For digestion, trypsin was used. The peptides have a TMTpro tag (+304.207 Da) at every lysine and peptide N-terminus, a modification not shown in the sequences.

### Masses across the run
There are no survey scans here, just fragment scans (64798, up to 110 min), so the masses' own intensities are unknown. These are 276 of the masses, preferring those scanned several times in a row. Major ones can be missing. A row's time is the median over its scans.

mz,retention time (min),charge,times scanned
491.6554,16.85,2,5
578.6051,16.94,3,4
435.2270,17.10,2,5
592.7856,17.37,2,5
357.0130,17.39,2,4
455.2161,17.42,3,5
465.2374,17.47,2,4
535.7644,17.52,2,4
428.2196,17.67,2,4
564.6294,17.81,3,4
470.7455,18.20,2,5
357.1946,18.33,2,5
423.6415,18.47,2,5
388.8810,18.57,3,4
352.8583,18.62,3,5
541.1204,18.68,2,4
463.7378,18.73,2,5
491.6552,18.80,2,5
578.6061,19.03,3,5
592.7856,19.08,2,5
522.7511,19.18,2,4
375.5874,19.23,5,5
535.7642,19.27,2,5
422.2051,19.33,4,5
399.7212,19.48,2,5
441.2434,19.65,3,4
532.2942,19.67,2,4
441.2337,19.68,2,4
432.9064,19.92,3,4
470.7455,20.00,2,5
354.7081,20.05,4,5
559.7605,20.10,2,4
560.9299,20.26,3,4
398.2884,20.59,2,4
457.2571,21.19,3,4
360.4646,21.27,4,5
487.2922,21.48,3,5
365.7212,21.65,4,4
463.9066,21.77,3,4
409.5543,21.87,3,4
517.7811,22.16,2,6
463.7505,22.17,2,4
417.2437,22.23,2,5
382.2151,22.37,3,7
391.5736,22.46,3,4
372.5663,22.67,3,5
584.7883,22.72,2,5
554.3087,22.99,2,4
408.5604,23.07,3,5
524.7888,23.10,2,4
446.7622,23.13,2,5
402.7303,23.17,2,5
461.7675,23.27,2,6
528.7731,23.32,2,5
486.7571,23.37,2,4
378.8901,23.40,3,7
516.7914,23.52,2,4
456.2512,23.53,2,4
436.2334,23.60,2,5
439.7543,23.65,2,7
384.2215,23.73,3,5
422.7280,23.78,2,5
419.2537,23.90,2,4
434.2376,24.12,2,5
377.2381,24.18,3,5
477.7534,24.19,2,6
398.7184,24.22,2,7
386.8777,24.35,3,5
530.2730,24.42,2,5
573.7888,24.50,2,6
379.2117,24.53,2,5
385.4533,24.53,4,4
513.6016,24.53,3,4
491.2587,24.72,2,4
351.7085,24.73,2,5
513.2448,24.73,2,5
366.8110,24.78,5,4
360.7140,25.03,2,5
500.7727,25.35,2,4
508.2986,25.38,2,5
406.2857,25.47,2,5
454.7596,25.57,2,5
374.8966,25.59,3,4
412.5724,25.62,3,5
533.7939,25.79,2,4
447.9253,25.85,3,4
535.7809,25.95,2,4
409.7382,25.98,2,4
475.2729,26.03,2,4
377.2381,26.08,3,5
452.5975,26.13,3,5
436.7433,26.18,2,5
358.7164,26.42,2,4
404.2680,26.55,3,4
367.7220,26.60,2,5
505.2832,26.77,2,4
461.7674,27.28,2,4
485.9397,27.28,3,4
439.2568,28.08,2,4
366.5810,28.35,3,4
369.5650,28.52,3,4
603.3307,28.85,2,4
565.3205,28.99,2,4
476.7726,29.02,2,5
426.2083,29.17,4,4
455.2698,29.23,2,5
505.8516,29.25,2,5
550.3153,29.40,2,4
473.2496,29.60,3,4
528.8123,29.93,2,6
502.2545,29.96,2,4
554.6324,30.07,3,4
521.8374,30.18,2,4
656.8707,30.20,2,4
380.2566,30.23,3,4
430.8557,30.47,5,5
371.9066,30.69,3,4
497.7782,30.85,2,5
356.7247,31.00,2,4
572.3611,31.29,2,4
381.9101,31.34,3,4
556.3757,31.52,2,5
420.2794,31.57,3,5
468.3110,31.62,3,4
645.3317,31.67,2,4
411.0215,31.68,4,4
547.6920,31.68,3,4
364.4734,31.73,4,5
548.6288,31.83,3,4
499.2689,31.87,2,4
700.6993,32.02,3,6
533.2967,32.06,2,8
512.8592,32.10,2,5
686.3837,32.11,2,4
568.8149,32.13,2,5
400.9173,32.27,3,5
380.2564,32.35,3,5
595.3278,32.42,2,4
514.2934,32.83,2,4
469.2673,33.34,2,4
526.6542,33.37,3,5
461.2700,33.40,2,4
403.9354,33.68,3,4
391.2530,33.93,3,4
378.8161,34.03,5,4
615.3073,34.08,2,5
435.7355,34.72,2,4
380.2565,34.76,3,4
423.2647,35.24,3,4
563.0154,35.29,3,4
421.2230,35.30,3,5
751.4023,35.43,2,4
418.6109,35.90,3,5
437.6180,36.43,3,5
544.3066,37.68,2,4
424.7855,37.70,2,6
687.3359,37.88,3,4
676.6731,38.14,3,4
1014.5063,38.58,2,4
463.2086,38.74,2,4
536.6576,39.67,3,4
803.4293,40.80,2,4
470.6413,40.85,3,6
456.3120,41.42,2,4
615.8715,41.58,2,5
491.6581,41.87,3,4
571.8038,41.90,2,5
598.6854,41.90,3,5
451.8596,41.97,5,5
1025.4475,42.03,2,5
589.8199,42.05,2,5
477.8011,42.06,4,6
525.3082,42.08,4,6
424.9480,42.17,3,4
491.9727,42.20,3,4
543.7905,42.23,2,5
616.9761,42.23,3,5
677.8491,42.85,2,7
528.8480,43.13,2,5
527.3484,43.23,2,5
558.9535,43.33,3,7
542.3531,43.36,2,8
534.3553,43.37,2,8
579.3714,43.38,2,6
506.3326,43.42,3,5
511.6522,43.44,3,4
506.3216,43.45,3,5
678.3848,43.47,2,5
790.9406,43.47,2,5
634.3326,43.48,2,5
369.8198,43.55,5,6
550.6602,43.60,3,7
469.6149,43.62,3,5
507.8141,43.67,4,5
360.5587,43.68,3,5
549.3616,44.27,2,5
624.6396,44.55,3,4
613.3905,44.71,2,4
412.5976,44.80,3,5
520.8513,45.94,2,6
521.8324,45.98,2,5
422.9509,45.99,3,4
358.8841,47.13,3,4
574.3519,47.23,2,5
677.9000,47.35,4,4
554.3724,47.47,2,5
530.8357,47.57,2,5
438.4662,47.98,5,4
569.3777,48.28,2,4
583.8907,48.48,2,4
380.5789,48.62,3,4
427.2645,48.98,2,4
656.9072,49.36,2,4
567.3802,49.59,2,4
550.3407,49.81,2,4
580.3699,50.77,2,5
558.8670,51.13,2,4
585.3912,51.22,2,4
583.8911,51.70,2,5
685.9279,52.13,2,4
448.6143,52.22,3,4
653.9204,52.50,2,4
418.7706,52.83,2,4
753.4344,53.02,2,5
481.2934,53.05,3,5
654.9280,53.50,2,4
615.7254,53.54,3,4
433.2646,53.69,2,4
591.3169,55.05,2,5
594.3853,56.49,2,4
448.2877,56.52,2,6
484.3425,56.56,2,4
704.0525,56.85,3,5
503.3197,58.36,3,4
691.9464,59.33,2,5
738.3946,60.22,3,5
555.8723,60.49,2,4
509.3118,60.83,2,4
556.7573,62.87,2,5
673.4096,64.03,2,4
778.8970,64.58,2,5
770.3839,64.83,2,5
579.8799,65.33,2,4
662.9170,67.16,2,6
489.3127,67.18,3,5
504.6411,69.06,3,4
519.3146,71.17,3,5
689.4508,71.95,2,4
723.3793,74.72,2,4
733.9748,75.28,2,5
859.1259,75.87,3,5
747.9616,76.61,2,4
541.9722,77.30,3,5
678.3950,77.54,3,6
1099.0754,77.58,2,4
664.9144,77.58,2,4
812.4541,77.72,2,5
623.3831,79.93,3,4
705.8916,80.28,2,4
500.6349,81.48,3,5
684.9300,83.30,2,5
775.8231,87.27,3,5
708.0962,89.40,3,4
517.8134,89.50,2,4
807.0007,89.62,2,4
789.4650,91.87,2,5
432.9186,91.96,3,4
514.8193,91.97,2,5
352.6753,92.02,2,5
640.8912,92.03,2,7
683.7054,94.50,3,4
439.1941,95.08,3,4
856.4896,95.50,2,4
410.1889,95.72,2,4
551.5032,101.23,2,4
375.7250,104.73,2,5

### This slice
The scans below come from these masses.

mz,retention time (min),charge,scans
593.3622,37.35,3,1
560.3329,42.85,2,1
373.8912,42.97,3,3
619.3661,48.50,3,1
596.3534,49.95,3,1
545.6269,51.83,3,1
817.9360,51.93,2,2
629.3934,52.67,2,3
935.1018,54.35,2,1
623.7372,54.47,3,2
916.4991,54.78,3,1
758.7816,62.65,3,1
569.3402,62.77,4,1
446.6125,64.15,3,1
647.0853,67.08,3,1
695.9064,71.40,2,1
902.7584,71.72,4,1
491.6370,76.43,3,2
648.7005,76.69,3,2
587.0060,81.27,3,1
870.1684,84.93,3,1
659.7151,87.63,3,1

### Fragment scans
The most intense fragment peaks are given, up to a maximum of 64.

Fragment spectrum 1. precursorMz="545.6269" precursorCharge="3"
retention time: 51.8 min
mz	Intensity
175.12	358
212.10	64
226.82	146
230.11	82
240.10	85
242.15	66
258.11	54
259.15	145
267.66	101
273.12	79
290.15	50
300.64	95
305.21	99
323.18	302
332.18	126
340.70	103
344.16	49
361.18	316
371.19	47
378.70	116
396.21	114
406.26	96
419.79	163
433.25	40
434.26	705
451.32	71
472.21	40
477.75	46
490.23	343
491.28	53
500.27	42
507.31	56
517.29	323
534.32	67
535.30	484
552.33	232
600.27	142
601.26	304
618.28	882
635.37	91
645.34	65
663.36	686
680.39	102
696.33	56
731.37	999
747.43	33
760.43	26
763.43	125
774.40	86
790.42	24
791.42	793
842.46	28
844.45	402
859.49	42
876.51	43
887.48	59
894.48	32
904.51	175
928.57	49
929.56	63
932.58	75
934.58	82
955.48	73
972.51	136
Fragment ions: 175.12 is y1 +R, 290.15 is y2 +D, 361.18 is y3 +A, 490.23 is y4 +E, 618.28 is y5 +Q, 731.37 is y6 +I, 844.45 is y7 +L, 972.51 is y8 +Q, 434.26 is b1 +E, 535.30 is b2 +T, 663.36 is b3 +Q, 791.42 is b4 +Q, 904.51 is b5 +L, 273.12 is y2-NH3, 344.16 is y3-NH3, 472.21 is y4-H2O, 600.27 is y5-H2O, 601.26 is y5-NH3, 300.64 is y5-H2O^2+, 955.48 is y8-NH3, 477.75 is y8-H2O^2+, 517.29 is b2-H2O, 774.40 is b4-NH3, 887.48 is b5-NH3, 406.26 is a1, 507.31 is a2, 635.37 is a3, 763.43 is a4, 876.51 is a5, 212.10 is internal TQ-H2O, 230.11 is internal TQ, 240.10 is internal QE-H2O, 242.15 is internal QL, 258.11 is internal QE, 371.19 is internal IQE, 305.21 is whole tag
Sequence: ETQQLIQEADR
Probability: 99%
Could also be: none

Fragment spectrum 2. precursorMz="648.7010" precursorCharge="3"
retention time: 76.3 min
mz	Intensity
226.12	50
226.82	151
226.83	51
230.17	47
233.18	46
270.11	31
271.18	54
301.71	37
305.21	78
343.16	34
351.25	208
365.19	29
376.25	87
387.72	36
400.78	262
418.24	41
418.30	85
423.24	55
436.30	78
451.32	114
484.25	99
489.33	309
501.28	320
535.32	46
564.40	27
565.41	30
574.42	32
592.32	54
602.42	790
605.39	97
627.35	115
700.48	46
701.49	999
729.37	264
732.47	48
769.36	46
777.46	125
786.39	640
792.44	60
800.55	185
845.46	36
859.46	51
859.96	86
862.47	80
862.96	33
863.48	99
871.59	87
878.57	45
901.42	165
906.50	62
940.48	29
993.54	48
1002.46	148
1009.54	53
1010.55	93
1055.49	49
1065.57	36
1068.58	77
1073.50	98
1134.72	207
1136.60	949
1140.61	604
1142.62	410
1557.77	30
Fragment ions: 501.28 is y4, 729.37 is y6 +PM, 365.19 is y6^2+, 786.39 is y7 +G, 901.42 is y8 +D, 1002.46 is y9 +T, 1073.50 is y10 +A, 376.25 is b1 +A, 489.33 is b2 +I, 602.42 is b3 +L, 701.49 is b4 +V, 800.55 is b5 +V, 871.59 is b6 +A, 484.25 is y4-NH3, 769.36 is y7-NH3, 1055.49 is y10-H2O, 574.42 is a3, 226.12 is internal PQ, 270.11 is internal DGP, 305.21 is whole tag
Sequence: AILVVAATDGPMPQTR
Probability: 99%
Could also be: none

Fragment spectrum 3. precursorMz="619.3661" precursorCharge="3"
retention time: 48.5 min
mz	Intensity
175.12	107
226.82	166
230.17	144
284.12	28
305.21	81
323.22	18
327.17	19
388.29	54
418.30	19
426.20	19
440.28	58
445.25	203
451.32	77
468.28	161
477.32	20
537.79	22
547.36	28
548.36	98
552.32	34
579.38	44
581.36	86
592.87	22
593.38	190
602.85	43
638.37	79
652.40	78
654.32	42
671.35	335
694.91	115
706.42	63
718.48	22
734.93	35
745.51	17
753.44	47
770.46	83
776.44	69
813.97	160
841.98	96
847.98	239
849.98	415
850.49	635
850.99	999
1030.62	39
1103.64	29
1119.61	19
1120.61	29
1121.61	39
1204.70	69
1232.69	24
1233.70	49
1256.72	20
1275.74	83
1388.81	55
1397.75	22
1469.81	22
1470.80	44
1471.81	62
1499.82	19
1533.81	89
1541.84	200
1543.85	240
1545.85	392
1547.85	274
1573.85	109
Fragment ions: 175.12 is y1 +R, 445.25 is y5, 671.35 is y7 +PE, 1103.64 is y8 +K, 552.32 is y8^2+, 1204.70 is y9 +T, 602.85 is y9^2+, 1275.74 is y10 +A, 638.37 is y10^2+, 1388.81 is y11 +L, 694.91 is y11^2+, 468.28 is b1 +Y, 581.36 is b2 +L, 652.40 is b3 +A, 753.44 is b4 +T, 593.38 is b5^2+ +K, 706.42 is b7^2+ +PE, 734.93 is b8^2+ +G, 770.46 is b9^2+ +A, 654.32 is y7-NH3, 440.28 is a1, 284.12 is internal PEG, 426.20 is internal PEGAA, 718.48 is internal LATK, 305.21 is whole tag
Sequence: YLATKPEGAAAR
Probability: 99%
Could also be: none

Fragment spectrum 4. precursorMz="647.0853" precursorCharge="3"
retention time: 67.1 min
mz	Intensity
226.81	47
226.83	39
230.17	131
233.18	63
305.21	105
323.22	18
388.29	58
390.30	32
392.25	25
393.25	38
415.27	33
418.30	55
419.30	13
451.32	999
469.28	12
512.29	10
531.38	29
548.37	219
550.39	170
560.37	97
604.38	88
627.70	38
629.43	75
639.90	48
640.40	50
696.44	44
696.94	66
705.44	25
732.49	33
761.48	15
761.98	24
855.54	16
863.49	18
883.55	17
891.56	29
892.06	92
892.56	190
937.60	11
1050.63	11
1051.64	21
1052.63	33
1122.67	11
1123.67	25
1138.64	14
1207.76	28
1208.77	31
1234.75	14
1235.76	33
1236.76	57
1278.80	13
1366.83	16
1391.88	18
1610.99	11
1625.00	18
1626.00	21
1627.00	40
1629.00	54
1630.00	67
Fragment ions: 451.32 is y1 +K, 548.37 is y2 +P, 732.49 is y4 +AL, 640.40 is y6^2+ +KD, 761.48 is y8^2+ +LE, 418.30 is b1 +I, 531.38 is b2 +L, 1207.76 is b5 +EKD, 604.38 is b5^2+, 1278.80 is b6 +A, 639.90 is b6^2+, 1391.88 is b7 +L, 696.44 is b7^2+, 390.30 is a1, 305.21 is whole tag, 696.94 is b7^2+ M+1, 761.98 is y8^2+ M+1, 1208.77 is b5 M+1
Sequence: ILEKDALPK
Probability: 99%
Could also be: none

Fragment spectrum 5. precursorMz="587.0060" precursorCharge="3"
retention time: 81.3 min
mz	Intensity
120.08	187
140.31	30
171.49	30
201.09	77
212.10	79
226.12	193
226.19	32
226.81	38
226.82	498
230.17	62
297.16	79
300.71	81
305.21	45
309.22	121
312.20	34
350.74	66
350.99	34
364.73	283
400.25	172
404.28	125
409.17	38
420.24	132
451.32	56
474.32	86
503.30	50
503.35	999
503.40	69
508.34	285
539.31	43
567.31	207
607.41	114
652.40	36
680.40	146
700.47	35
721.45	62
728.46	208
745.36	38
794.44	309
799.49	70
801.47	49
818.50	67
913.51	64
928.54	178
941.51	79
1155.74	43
Fragment ions: 451.32 is y1 +K, 508.34 is y2 +G, 607.41 is y3 +V, 721.45 is y4 +N, 420.24 is b1 +D, 567.31 is b2 +F, 680.40 is b3 +I, 794.44 is b4 +N, 941.51 is b5 +F, 801.47 is y5-NH3, 539.31 is a2, 652.40 is a3, 913.51 is a5, 120.08 is Imm-F, 305.21 is whole tag
Sequence: DFINFPNVGK
Probability: 99%
Could also be: none

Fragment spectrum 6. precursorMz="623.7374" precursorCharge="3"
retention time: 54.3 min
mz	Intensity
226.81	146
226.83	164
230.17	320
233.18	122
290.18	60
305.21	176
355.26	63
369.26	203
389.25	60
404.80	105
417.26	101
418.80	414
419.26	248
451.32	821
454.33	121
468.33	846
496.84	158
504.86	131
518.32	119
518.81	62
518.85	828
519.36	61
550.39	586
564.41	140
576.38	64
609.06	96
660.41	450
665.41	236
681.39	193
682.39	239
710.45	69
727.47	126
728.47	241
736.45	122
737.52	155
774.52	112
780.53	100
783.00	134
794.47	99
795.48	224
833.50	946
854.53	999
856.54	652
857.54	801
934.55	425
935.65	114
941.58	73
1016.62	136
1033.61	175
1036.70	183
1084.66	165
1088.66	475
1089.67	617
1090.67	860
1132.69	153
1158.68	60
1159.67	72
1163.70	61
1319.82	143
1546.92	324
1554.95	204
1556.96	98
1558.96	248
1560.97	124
Fragment ions: 451.32 is y1 +K, 550.39 is y2 +V, 665.41 is y3 +D, 736.45 is y4 +A, 833.50 is y5 +P, 417.26 is y5^2+, 934.55 is y6 +T, 1033.61 is y7 +V, 1132.69 is y8 +V, 737.52 is b1 +K, 369.26 is b1^2+, 418.80 is b2^2+ +V, 935.65 is b3 +V, 468.33 is b3^2+, 1036.70 is b4 +T, 518.85 is b4^2+, 1319.82 is b7 +PAD, 660.41 is b7^2+, 305.21 is whole tag
Sequence: KVVTPADVK
Probability: 99%
Could also be: none

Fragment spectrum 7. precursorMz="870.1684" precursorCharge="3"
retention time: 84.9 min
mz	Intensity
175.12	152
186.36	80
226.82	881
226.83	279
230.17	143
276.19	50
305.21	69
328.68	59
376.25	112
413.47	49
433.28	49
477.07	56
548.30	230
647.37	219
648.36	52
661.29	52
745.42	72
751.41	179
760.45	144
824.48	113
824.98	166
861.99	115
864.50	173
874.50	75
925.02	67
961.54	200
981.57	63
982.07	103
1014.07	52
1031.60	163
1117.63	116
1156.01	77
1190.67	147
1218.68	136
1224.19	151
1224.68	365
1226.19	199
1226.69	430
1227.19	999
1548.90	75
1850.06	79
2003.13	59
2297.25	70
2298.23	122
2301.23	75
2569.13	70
Fragment ions: 175.12 is y1 +R, 751.41 is y7, 864.50 is y8 +I, 961.54 is y9 +P, 874.50 is y14^2+, 925.02 is y15^2+ +T, 981.57 is y16^2+ +I, 376.25 is b1 +A, 433.28 is b2 +G, 548.30 is b3 +D, 647.37 is b4 +V, 760.45 is b5 +I, 824.48 is b11^2+, 305.21 is whole tag, 824.98 is b11^2+ M+1, 982.07 is y16^2+ M+1
Sequence: AGDVITSLN(-17.03)GKPISSFAALR
Probability: 70%
Could also be: none

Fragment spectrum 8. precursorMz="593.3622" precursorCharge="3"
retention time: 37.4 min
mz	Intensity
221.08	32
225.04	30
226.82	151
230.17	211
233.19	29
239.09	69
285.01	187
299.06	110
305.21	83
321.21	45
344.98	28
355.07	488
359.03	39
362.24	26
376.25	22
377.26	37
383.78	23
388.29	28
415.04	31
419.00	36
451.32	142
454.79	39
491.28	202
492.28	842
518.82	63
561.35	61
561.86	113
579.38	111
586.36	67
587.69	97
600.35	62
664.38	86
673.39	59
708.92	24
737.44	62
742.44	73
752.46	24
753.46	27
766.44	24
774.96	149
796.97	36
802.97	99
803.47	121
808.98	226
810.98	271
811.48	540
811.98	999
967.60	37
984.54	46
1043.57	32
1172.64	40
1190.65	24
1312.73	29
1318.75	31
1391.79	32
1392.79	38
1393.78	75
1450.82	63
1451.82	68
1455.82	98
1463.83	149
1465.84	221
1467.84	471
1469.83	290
Fragment ions: 451.32 is y1 +K, 579.38 is y2 +Q, 742.44 is y3 +Y, 984.54 is y5 +NQ, 708.92 is y6^2+ +K, 362.24 is b1 +G, 454.79 is b3^2+ +KN, 518.82 is b4^2+ +Q, 600.35 is b5^2+ +Y, 664.38 is b6^2+ +Q, 587.69 is p-NH3^3+, 305.21 is whole tag
Sequence: GKNQYQK
Probability: 90%
Could also be: none

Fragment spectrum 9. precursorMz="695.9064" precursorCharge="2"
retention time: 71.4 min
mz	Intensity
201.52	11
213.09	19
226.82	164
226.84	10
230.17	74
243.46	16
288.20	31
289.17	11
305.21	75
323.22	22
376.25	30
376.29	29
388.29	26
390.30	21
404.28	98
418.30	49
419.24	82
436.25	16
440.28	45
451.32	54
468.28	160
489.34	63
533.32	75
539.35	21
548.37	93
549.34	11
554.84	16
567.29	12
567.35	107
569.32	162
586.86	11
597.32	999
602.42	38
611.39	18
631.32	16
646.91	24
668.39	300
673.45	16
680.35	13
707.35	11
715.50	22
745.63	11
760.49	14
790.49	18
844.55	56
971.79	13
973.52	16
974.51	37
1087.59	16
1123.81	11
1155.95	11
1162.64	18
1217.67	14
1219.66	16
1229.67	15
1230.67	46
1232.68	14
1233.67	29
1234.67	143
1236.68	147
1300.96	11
Fragment ions: 288.20 is y2 +IR, 419.24 is y3 +M, 631.32 is y5 +PD, 973.52 is y9, 418.30 is b1 +I, 489.34 is b2 +A, 602.42 is b3 +L, 673.45 is b4 +A, 760.49 is b5 +S, 390.30 is a1, 305.21 is whole tag
Sequence: IALASPDMIR
Probability: 90%
Could also be: none

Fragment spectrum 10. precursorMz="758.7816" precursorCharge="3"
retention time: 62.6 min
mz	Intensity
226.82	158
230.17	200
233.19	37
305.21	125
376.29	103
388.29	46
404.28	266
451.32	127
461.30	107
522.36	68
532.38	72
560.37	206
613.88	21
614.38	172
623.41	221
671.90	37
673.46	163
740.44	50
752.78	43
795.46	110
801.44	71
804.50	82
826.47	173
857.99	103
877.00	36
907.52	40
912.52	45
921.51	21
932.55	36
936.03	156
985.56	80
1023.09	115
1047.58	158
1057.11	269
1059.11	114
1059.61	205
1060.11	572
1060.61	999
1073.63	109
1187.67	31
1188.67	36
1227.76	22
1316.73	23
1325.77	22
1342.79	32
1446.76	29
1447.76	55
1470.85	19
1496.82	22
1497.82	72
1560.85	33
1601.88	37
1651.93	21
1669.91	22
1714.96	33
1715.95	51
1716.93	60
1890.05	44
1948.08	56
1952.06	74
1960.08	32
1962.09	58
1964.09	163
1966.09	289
Fragment ions: 451.32 is y1 +K, 522.36 is y2 +A, 623.41 is y3 +T, 795.46 is y5 +GD, 1227.76 is y6 +K, 614.38 is y6^2+, 1342.79 is y7 +D, 671.90 is y7^2+, 1470.85 is y8 +Q, 1601.88 is y9 +M, 801.44 is y9^2+, 1714.96 is y10 +I, 857.99 is y10^2+, 907.52 is y11^2+ +V, 936.03 is y12^2+ +G, 404.28 is b1 +V, 461.30 is b2 +G, 560.37 is b3 +V, 673.46 is b4 +I, 804.50 is b5 +M, 932.55 is b6 +Q, 1047.58 is b7 +D, 740.44 is b8^2+ +K, 1651.93 is b10 +GD, 826.47 is b10^2+, 877.00 is b11^2+ +T, 912.52 is b12^2+ +A, 1325.77 is y7-NH3, 376.29 is a1, 532.38 is a3, 752.78 is p-H2O^3+, 305.21 is whole tag
Sequence: VGVIMQDKGDTAK
Probability: 99%
Could also be: none

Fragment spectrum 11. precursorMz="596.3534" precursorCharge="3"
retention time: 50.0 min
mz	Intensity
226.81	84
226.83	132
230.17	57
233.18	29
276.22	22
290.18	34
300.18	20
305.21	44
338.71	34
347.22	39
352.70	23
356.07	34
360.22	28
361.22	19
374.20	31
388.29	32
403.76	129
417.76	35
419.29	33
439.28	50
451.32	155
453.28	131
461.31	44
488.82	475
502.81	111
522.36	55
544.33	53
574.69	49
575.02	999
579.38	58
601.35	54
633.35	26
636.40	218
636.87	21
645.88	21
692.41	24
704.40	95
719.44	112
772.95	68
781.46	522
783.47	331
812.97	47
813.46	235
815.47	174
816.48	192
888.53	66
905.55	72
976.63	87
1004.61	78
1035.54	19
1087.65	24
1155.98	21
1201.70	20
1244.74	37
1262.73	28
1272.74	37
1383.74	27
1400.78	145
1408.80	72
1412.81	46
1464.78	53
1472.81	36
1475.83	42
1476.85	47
Fragment ions: 451.32 is y1 +K, 522.36 is y2 +A, 579.38 is y3 +G, 636.40 is y4 +G, 461.31 is b1 +R, 361.22 is b3^2+ +PY, 417.76 is b4^2+ +I, 905.55 is b5 +A, 453.28 is b5^2+, 1004.61 is b6 +V, 502.81 is b6^2+, 633.35 is b9^2+ +M(+15.99)GG, 719.44 is y5-CH4SO, 704.40 is b3-NH3, 352.70 is b3-NH3^2+, 888.53 is b5-NH3, 1201.70 is b9-CH4SO, 1272.74 is b10-CH4SO, 976.63 is a6, 575.02 is p-CH4SO^3+, 305.21 is whole tag
Sequence: RPYIAVM(+15.99)GGAK
Probability: 99%
Could also be: none

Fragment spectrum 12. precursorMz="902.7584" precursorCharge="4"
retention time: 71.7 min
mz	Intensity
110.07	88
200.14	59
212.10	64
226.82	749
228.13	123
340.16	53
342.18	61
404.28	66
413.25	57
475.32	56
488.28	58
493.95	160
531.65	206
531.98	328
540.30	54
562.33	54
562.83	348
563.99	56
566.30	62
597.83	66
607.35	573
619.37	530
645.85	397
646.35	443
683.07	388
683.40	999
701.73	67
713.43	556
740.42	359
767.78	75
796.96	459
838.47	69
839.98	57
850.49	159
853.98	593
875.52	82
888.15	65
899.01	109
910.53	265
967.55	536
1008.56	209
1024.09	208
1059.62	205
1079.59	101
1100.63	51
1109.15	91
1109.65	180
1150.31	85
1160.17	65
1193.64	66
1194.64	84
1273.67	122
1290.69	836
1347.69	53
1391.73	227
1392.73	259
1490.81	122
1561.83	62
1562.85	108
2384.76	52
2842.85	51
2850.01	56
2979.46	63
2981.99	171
Fragment ions: 713.43 is y6, 850.49 is y7 +H, 1008.56 is y9 +GT, 1079.59 is y10 +A, 540.30 is y10^2+, 1193.64 is y11 +N, 1290.69 is y12 +P, 645.85 is y12^2+, 1391.73 is y13 +T, 1490.81 is y14 +V, 562.83 is b5^2+, 619.37 is b6^2+ +I, 683.40 is b7^2+ +Q, 740.42 is b8^2+ +N, 796.96 is b9^2+ +L, 853.98 is b10^2+ +N, 910.53 is b11^2+ +L, 967.55 is b12^2+ +N, 1024.09 is b13^2+ +L, 1059.62 is b14^2+ +A, 1109.15 is b15^2+ +V, 1273.67 is y12-NH3, 1100.63 is b15-NH3^2+, 200.14 is internal NL-CO, 212.10 is internal PN, 228.13 is internal NL, 340.16 is internal PNAG, 342.18 is internal NLN, 110.07 is Imm-H, 646.35 is y12^2+ M+1, 1109.65 is b15^2+ M+1, 1194.64 is y11 M+1, 1392.73 is y13 M+1
Sequence: NASDKIQNLNLNLAVTPNAGTHPVQTLR
Probability: 99%
Could also be: none

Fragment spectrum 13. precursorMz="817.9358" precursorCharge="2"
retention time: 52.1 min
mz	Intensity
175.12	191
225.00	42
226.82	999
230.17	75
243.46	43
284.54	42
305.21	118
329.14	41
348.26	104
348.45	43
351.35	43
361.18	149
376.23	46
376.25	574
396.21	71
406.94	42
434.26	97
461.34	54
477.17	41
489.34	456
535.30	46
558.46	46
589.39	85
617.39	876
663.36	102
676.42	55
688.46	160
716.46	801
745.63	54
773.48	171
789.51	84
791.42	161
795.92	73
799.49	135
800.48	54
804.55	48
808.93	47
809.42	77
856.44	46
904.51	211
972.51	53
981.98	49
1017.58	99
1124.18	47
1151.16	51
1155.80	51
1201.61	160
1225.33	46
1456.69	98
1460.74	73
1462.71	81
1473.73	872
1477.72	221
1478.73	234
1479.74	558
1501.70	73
The same neutral mass as scan 1, in a different charge state and at about the same time. Shared peaks include that scan's b1, b2, b3, b4, b5, y1, y3 and y8.
Fragment ions: 175.12 is y1 +R, 361.18 is y3 +AD, 972.51 is y8, 1201.61 is y10 +TQ, 434.26 is b1 +E, 535.30 is b2 +T, 663.36 is b3 +Q, 791.42 is b4 +Q, 904.51 is b5 +L, 1017.58 is b6 +I, 1460.74 is b10, 808.93 is p-H2O^2+, 809.42 is p-NH3^2+, 305.21 is whole tag
Sequence: ETQQLIQEADR
Probability: 99%
Could also be: none

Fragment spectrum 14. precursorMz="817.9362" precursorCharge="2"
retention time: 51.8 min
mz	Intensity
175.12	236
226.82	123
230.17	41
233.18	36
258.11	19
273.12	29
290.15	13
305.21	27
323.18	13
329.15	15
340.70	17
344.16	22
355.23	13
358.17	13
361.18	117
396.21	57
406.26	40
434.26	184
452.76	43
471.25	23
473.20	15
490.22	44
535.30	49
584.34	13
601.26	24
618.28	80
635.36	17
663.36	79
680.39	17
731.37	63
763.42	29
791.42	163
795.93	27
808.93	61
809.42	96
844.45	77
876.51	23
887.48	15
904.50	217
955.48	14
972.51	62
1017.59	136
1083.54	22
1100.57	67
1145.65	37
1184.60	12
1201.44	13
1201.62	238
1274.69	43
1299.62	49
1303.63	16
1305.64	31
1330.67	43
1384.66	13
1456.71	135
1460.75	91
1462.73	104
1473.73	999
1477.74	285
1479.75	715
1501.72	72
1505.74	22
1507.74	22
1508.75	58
The same precursor as scan 13 and at about the same time. The peaks in common include that scan's b4, b5, b6, b10, y1, y3, y8 and y10.
Fragment ions: 175.12 is y1 +R, 290.15 is y2 +D, 361.18 is y3 +A, 490.22 is y4 +E, 618.28 is y5 +Q, 731.37 is y6 +I, 844.45 is y7 +L, 972.51 is y8 +Q, 1100.57 is y9 +Q, 1201.62 is y10 +T, 434.26 is b1 +E, 535.30 is b2 +T, 663.36 is b3 +Q, 791.42 is b4 +Q, 904.50 is b5 +L, 1017.59 is b6 +I, 1145.65 is b7 +Q, 1274.69 is b8 +E, 1460.75 is b10 +AD, 273.12 is y2-NH3, 344.16 is y3-NH3, 473.20 is y4-NH3, 601.26 is y5-NH3, 955.48 is y8-NH3, 1083.54 is y9-NH3, 1184.60 is y10-NH3, 887.48 is b5-NH3, 406.26 is a1, 635.36 is a3, 763.42 is a4, 876.51 is a5, 808.93 is p-H2O^2+, 809.42 is p-NH3^2+, 258.11 is internal QE, 329.15 is internal QEA, 355.23 is internal QLI, 358.17 is internal TQQ, 471.25 is internal TQQL, 305.21 is whole tag
Sequence: ETQQLIQEADR
Probability: 99%
Could also be: none

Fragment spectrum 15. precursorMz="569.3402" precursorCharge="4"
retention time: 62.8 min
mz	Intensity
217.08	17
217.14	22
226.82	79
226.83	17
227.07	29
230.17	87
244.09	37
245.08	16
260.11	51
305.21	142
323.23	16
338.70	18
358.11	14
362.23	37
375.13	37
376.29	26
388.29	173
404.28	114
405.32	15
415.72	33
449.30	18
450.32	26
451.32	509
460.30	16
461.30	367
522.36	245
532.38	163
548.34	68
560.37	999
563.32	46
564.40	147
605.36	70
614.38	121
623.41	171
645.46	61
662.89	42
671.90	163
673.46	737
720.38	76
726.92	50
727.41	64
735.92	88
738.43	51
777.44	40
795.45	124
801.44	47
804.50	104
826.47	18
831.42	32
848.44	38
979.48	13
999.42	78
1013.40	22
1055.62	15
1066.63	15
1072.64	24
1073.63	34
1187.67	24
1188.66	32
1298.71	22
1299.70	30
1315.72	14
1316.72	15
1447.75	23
The same neutral mass as scan 10, in a different charge state and at about the same time. Recurring here: scan 10's b10^2+, y1, y2, y3, y5, y6^2+, y7^2+ and y9^2+.
Fragment ions: 451.32 is y1 +K, 522.36 is y2 +A, 623.41 is y3 +T, 738.43 is y4 +D, 795.45 is y5 +G, 614.38 is y6^2+ +K, 671.90 is y7^2+ +D, 735.92 is y8^2+ +Q, 801.44 is y9^2+ +M, 605.36 is y11^3+ +VI, 404.28 is b1 +V, 461.30 is b2 +G, 560.37 is b3 +V, 673.46 is b4 +I, 804.50 is b5 +M, 826.47 is b10^2+, 777.44 is y5-H2O, 662.89 is y7-H2O^2+, 726.92 is y8-H2O^2+, 727.41 is y8-NH3^2+, 376.29 is a1, 532.38 is a3, 645.46 is a4, 217.08 is internal DT, 244.09 is internal QD, 260.11 is internal MQ, 375.13 is internal MQD, 548.34 is internal DK, 720.38 is internal DKGD, 305.21 is whole tag
Sequence: VGVIMQDKGDTAK
Probability: 99%
Could also be: none

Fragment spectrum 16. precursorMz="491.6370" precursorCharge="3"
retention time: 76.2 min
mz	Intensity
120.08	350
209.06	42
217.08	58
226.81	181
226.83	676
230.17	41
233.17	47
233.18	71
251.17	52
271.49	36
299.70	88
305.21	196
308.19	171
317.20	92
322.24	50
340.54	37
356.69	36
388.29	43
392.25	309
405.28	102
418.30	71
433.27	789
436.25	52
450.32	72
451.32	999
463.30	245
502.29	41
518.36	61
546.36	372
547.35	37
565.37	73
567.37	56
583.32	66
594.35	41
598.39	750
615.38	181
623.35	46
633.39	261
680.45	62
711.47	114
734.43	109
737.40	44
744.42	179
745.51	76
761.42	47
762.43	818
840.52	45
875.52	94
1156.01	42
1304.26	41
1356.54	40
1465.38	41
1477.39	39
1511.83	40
Fragment ions: 451.32 is y1 +K, 598.39 is y2 +F, 299.70 is y2^2+, 711.47 is y3 +L, 840.52 is y4 +E, 433.27 is b1 +Q, 546.36 is b2 +I, 633.39 is b3 +S, 762.43 is b4 +E, 875.52 is b5 +L, 615.38 is b3-H2O, 744.42 is b4-H2O, 405.28 is a1, 518.36 is a2, 734.43 is a4, 217.08 is internal SE, 120.08 is Imm-F, 305.21 is whole tag
Sequence: QISELFK
Probability: 99%
Could also be: none

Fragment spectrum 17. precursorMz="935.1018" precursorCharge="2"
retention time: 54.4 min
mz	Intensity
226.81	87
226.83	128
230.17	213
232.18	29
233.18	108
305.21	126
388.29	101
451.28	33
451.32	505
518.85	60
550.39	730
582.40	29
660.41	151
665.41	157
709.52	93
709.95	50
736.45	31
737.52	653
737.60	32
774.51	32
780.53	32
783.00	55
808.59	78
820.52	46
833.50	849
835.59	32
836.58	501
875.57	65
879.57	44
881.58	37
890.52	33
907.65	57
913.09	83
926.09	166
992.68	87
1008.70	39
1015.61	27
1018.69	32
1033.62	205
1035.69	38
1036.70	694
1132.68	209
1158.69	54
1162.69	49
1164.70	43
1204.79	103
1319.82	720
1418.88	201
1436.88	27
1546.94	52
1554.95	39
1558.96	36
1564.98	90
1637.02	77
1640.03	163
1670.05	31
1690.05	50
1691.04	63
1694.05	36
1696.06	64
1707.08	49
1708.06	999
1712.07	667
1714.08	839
The same neutral mass as scan 6, in a different charge state and at about the same time. Recurring here: scan 6's b7^2+, y1, y2, y3, y4, y5, y7 and y8.
Fragment ions: 451.32 is y1 +K, 550.39 is y2 +V, 665.41 is y3 +D, 736.45 is y4 +A, 833.50 is y5 +P, 1033.62 is y7 +VT, 1132.68 is y8 +V, 737.52 is b1 +K, 836.58 is b2 +V, 1036.70 is b4 +VT, 518.85 is b4^2+, 1204.79 is b6 +PA, 1319.82 is b7 +D, 660.41 is b7^2+, 1418.88 is b8 +V, 709.95 is b8^2+, 1015.61 is y7-H2O, 1018.69 is b4-H2O, 709.52 is a1, 808.59 is a2, 907.65 is a3, 1008.70 is a4, 926.09 is p-H2O^2+, 305.21 is whole tag
Sequence: KVVTPADVK
Probability: 99%
Could also be: none

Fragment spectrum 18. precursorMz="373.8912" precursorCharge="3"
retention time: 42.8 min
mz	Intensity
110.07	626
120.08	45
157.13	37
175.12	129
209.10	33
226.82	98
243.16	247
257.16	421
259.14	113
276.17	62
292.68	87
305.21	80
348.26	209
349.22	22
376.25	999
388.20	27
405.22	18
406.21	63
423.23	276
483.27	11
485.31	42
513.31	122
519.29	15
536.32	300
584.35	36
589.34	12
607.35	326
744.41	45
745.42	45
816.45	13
Fragment ions: 175.12 is y1 +R, 276.17 is y2 +T, 423.23 is y3 +F, 536.32 is y4 +L, 607.35 is y5 +A, 744.41 is y6 +H, 376.25 is b1 +A, 513.31 is b2 +H, 257.16 is b2^2+, 584.35 is b3 +A, 292.68 is b3^2+, 349.22 is b4^2+ +L, 259.14 is y2-NH3, 405.22 is y3-H2O, 406.21 is y3-NH3, 519.29 is y4-NH3, 589.34 is y5-H2O, 348.26 is a1, 485.31 is a2, 209.10 is internal HA, 110.07 is Imm-H, 120.08 is Imm-F, 305.21 is whole tag
Sequence: AHALFTR
Probability: 99%
Could also be: none

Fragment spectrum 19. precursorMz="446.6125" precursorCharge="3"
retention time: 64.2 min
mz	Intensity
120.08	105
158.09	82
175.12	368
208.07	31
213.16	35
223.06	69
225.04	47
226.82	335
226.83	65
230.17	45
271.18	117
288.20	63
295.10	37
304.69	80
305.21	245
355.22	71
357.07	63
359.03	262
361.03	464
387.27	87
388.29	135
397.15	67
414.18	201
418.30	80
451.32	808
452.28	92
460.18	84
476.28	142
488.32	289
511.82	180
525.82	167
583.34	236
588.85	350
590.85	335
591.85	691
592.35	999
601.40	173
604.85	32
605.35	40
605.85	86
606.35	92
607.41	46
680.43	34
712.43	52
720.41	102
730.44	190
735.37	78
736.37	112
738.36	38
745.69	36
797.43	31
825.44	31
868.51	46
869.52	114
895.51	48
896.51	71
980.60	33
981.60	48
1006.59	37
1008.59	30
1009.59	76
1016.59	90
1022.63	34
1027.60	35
Fragment ions: 175.12 is y1 +R, 288.20 is y2 +L, 387.27 is y3 +V, 488.32 is y4 +T, 601.40 is y5 +L, 730.44 is y6 +E, 452.28 is b1 +F, 304.69 is b2^2+ +R, 476.28 is b5^2+ +ELT, 525.82 is b6^2+ +V, 158.09 is y1-NH3, 271.18 is y2-NH3, 712.43 is y6-H2O, 869.52 is y7-NH3, 720.41 is b3-NH3, 120.08 is Imm-F, 305.21 is whole tag
Sequence: FRELTVLR
Probability: 99%
Could also be: none

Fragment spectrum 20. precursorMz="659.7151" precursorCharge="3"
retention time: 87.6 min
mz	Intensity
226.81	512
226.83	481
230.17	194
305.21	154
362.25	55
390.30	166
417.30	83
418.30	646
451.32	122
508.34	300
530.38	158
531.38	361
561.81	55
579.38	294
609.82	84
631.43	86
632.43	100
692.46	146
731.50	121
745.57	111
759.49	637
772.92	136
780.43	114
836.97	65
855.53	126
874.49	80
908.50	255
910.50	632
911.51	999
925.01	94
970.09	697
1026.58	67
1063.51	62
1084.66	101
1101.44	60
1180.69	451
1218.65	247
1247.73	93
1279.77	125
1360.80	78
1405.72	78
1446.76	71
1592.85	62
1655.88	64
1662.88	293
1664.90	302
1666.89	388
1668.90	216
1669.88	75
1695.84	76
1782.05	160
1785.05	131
Fragment ions: 451.32 is y1 +K, 508.34 is y2 +G, 579.38 is y3 +A, 692.46 is y4 +I, 855.53 is y5 +Y, 780.43 is y12^2+, 418.30 is b1 +I, 390.30 is a1, 305.21 is whole tag
Sequence: IAMSQLSSYIAGK
Probability: 85%
Could also be: none

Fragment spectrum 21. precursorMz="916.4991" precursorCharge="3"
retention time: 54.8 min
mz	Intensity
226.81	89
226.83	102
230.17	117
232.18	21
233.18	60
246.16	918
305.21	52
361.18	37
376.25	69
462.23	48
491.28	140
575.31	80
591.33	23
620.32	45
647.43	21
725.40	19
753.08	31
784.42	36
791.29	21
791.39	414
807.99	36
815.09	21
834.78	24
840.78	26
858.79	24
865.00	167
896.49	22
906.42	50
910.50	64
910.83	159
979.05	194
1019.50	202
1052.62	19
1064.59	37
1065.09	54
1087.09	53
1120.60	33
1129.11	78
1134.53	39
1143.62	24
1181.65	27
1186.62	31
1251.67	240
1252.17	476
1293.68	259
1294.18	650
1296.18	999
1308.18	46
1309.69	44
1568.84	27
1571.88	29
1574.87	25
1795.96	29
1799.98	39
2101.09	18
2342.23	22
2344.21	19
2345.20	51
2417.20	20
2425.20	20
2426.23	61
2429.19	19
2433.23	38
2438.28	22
Fragment ions: 246.16 is y2 +AR, 361.18 is y3 +D, 462.23 is y4 +T, 575.31 is y5 +I, 791.39 is y7 +SE, 906.42 is y8 +D, 1019.50 is y9 +I, 1134.53 is y10 +D, 1064.59 is y13^2+ +KEK, 1129.11 is y14^2+ +E, 753.08 is y14^3+, 1186.62 is y15^2+ +D, 376.25 is b1 +A, 491.28 is b2 +D, 620.32 is b3 +E, 1052.62 is b4 +K, 591.33 is b5^2+ +E, 865.00 is b7^2+ +KD, 979.05 is b9^2+ +ID, 1087.09 is b11^2+ +SE, 1143.62 is b12^2+ +I, 1251.67 is b14^2+ +TD, 1120.60 is y14-NH3^2+, 910.50 is p-H2O^3+, 910.83 is p-NH3^3+, 305.21 is whole tag, 1065.09 is y13^2+ M+1, 1252.17 is b14^2+ M+1
Sequence: ADEKEKDIDSEITDAR
Probability: 99%
Could also be: none

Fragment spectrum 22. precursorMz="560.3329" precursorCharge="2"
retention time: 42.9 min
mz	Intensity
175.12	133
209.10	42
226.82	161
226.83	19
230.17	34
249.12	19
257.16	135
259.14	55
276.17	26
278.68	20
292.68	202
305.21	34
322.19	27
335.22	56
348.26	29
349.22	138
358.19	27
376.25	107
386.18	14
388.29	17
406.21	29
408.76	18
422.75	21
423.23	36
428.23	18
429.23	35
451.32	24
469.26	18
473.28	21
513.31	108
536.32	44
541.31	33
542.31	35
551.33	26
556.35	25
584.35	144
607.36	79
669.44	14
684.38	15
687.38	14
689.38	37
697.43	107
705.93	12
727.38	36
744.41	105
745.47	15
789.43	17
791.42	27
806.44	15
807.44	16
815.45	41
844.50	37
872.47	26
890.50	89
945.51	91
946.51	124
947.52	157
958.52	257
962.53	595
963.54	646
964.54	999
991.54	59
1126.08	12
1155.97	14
The same neutral mass as scan 18, at another charge and at about the same time. The peaks in common include scan 18's b3, b4^2+, y1, y2, y3, y4, y5 and y6.
Fragment ions: 175.12 is y1 +R, 276.17 is y2 +T, 423.23 is y3 +F, 536.32 is y4 +L, 607.36 is y5 +A, 744.41 is y6 +H, 376.25 is b1 +A, 513.31 is b2 +H, 584.35 is b3 +A, 697.43 is b4 +L, 349.22 is b4^2+, 844.50 is b5 +F, 422.75 is b5^2+, 473.28 is b6^2+ +T, 259.14 is y2-NH3, 406.21 is y3-NH3, 727.38 is y6-NH3, 348.26 is a1, 556.35 is a3, 669.44 is a4, 551.33 is p-H2O^2+, 322.19 is internal HAL, 469.26 is internal HALF, 305.21 is whole tag
Sequence: AHALFTR
Probability: 99%
Could also be: none

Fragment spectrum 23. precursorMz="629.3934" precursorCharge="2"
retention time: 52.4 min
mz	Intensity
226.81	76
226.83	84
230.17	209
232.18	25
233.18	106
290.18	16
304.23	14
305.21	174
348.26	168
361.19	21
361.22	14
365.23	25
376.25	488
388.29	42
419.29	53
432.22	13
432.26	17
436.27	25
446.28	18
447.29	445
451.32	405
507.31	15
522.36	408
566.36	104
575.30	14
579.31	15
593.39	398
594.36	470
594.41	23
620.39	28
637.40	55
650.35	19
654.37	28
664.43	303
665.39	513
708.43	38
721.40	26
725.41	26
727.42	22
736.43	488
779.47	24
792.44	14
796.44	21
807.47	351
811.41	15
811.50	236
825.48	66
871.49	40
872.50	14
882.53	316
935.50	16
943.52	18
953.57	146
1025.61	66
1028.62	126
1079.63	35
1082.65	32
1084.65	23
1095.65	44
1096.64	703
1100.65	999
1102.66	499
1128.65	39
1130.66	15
Fragment ions: 451.32 is y1 +K, 522.36 is y2 +A, 593.39 is y3 +A, 664.43 is y4 +A, 811.50 is y5 +F, 882.53 is y6 +A, 376.25 is b1 +A, 447.29 is b2 +A, 594.36 is b3 +F, 665.39 is b4 +A, 736.43 is b5 +A, 807.47 is b6 +A, 348.26 is a1, 419.29 is a2, 566.36 is a3, 637.40 is a4, 708.43 is a5, 779.47 is a6, 620.39 is p-H2O^2+, 361.19 is internal AFAA, 305.21 is whole tag
Sequence: AAFAAAK
Probability: 99%
Could also be: none

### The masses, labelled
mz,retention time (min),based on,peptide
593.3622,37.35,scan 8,GKNQYQK
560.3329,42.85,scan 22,AHALFTR
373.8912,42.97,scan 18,AHALFTR
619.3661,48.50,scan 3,YLATKPEGAAAR
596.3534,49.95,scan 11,RPYIAVM(+15.99)GGAK
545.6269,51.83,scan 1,ETQQLIQEADR
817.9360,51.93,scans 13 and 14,ETQQLIQEADR
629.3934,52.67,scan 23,AAFAAAK
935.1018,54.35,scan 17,KVVTPADVK
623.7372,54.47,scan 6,KVVTPADVK
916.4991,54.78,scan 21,ADEKEKDIDSEITDAR
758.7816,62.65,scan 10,VGVIMQDKGDTAK
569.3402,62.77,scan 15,VGVIMQDKGDTAK
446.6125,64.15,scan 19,FRELTVLR
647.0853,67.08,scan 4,ILEKDALPK
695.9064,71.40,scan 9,IALASPDMIR
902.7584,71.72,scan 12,NASDKIQNLNLNLAVTPNAGTHPVQTLR
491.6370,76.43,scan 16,QISELFK
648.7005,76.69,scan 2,AILVVAATDGPMPQTR
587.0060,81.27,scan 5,DFINFPNVGK
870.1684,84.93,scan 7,AGDVITSLN(-17.03)GKPISSFAALR (uncertain)
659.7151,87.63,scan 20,IAMSQLSSYIAGK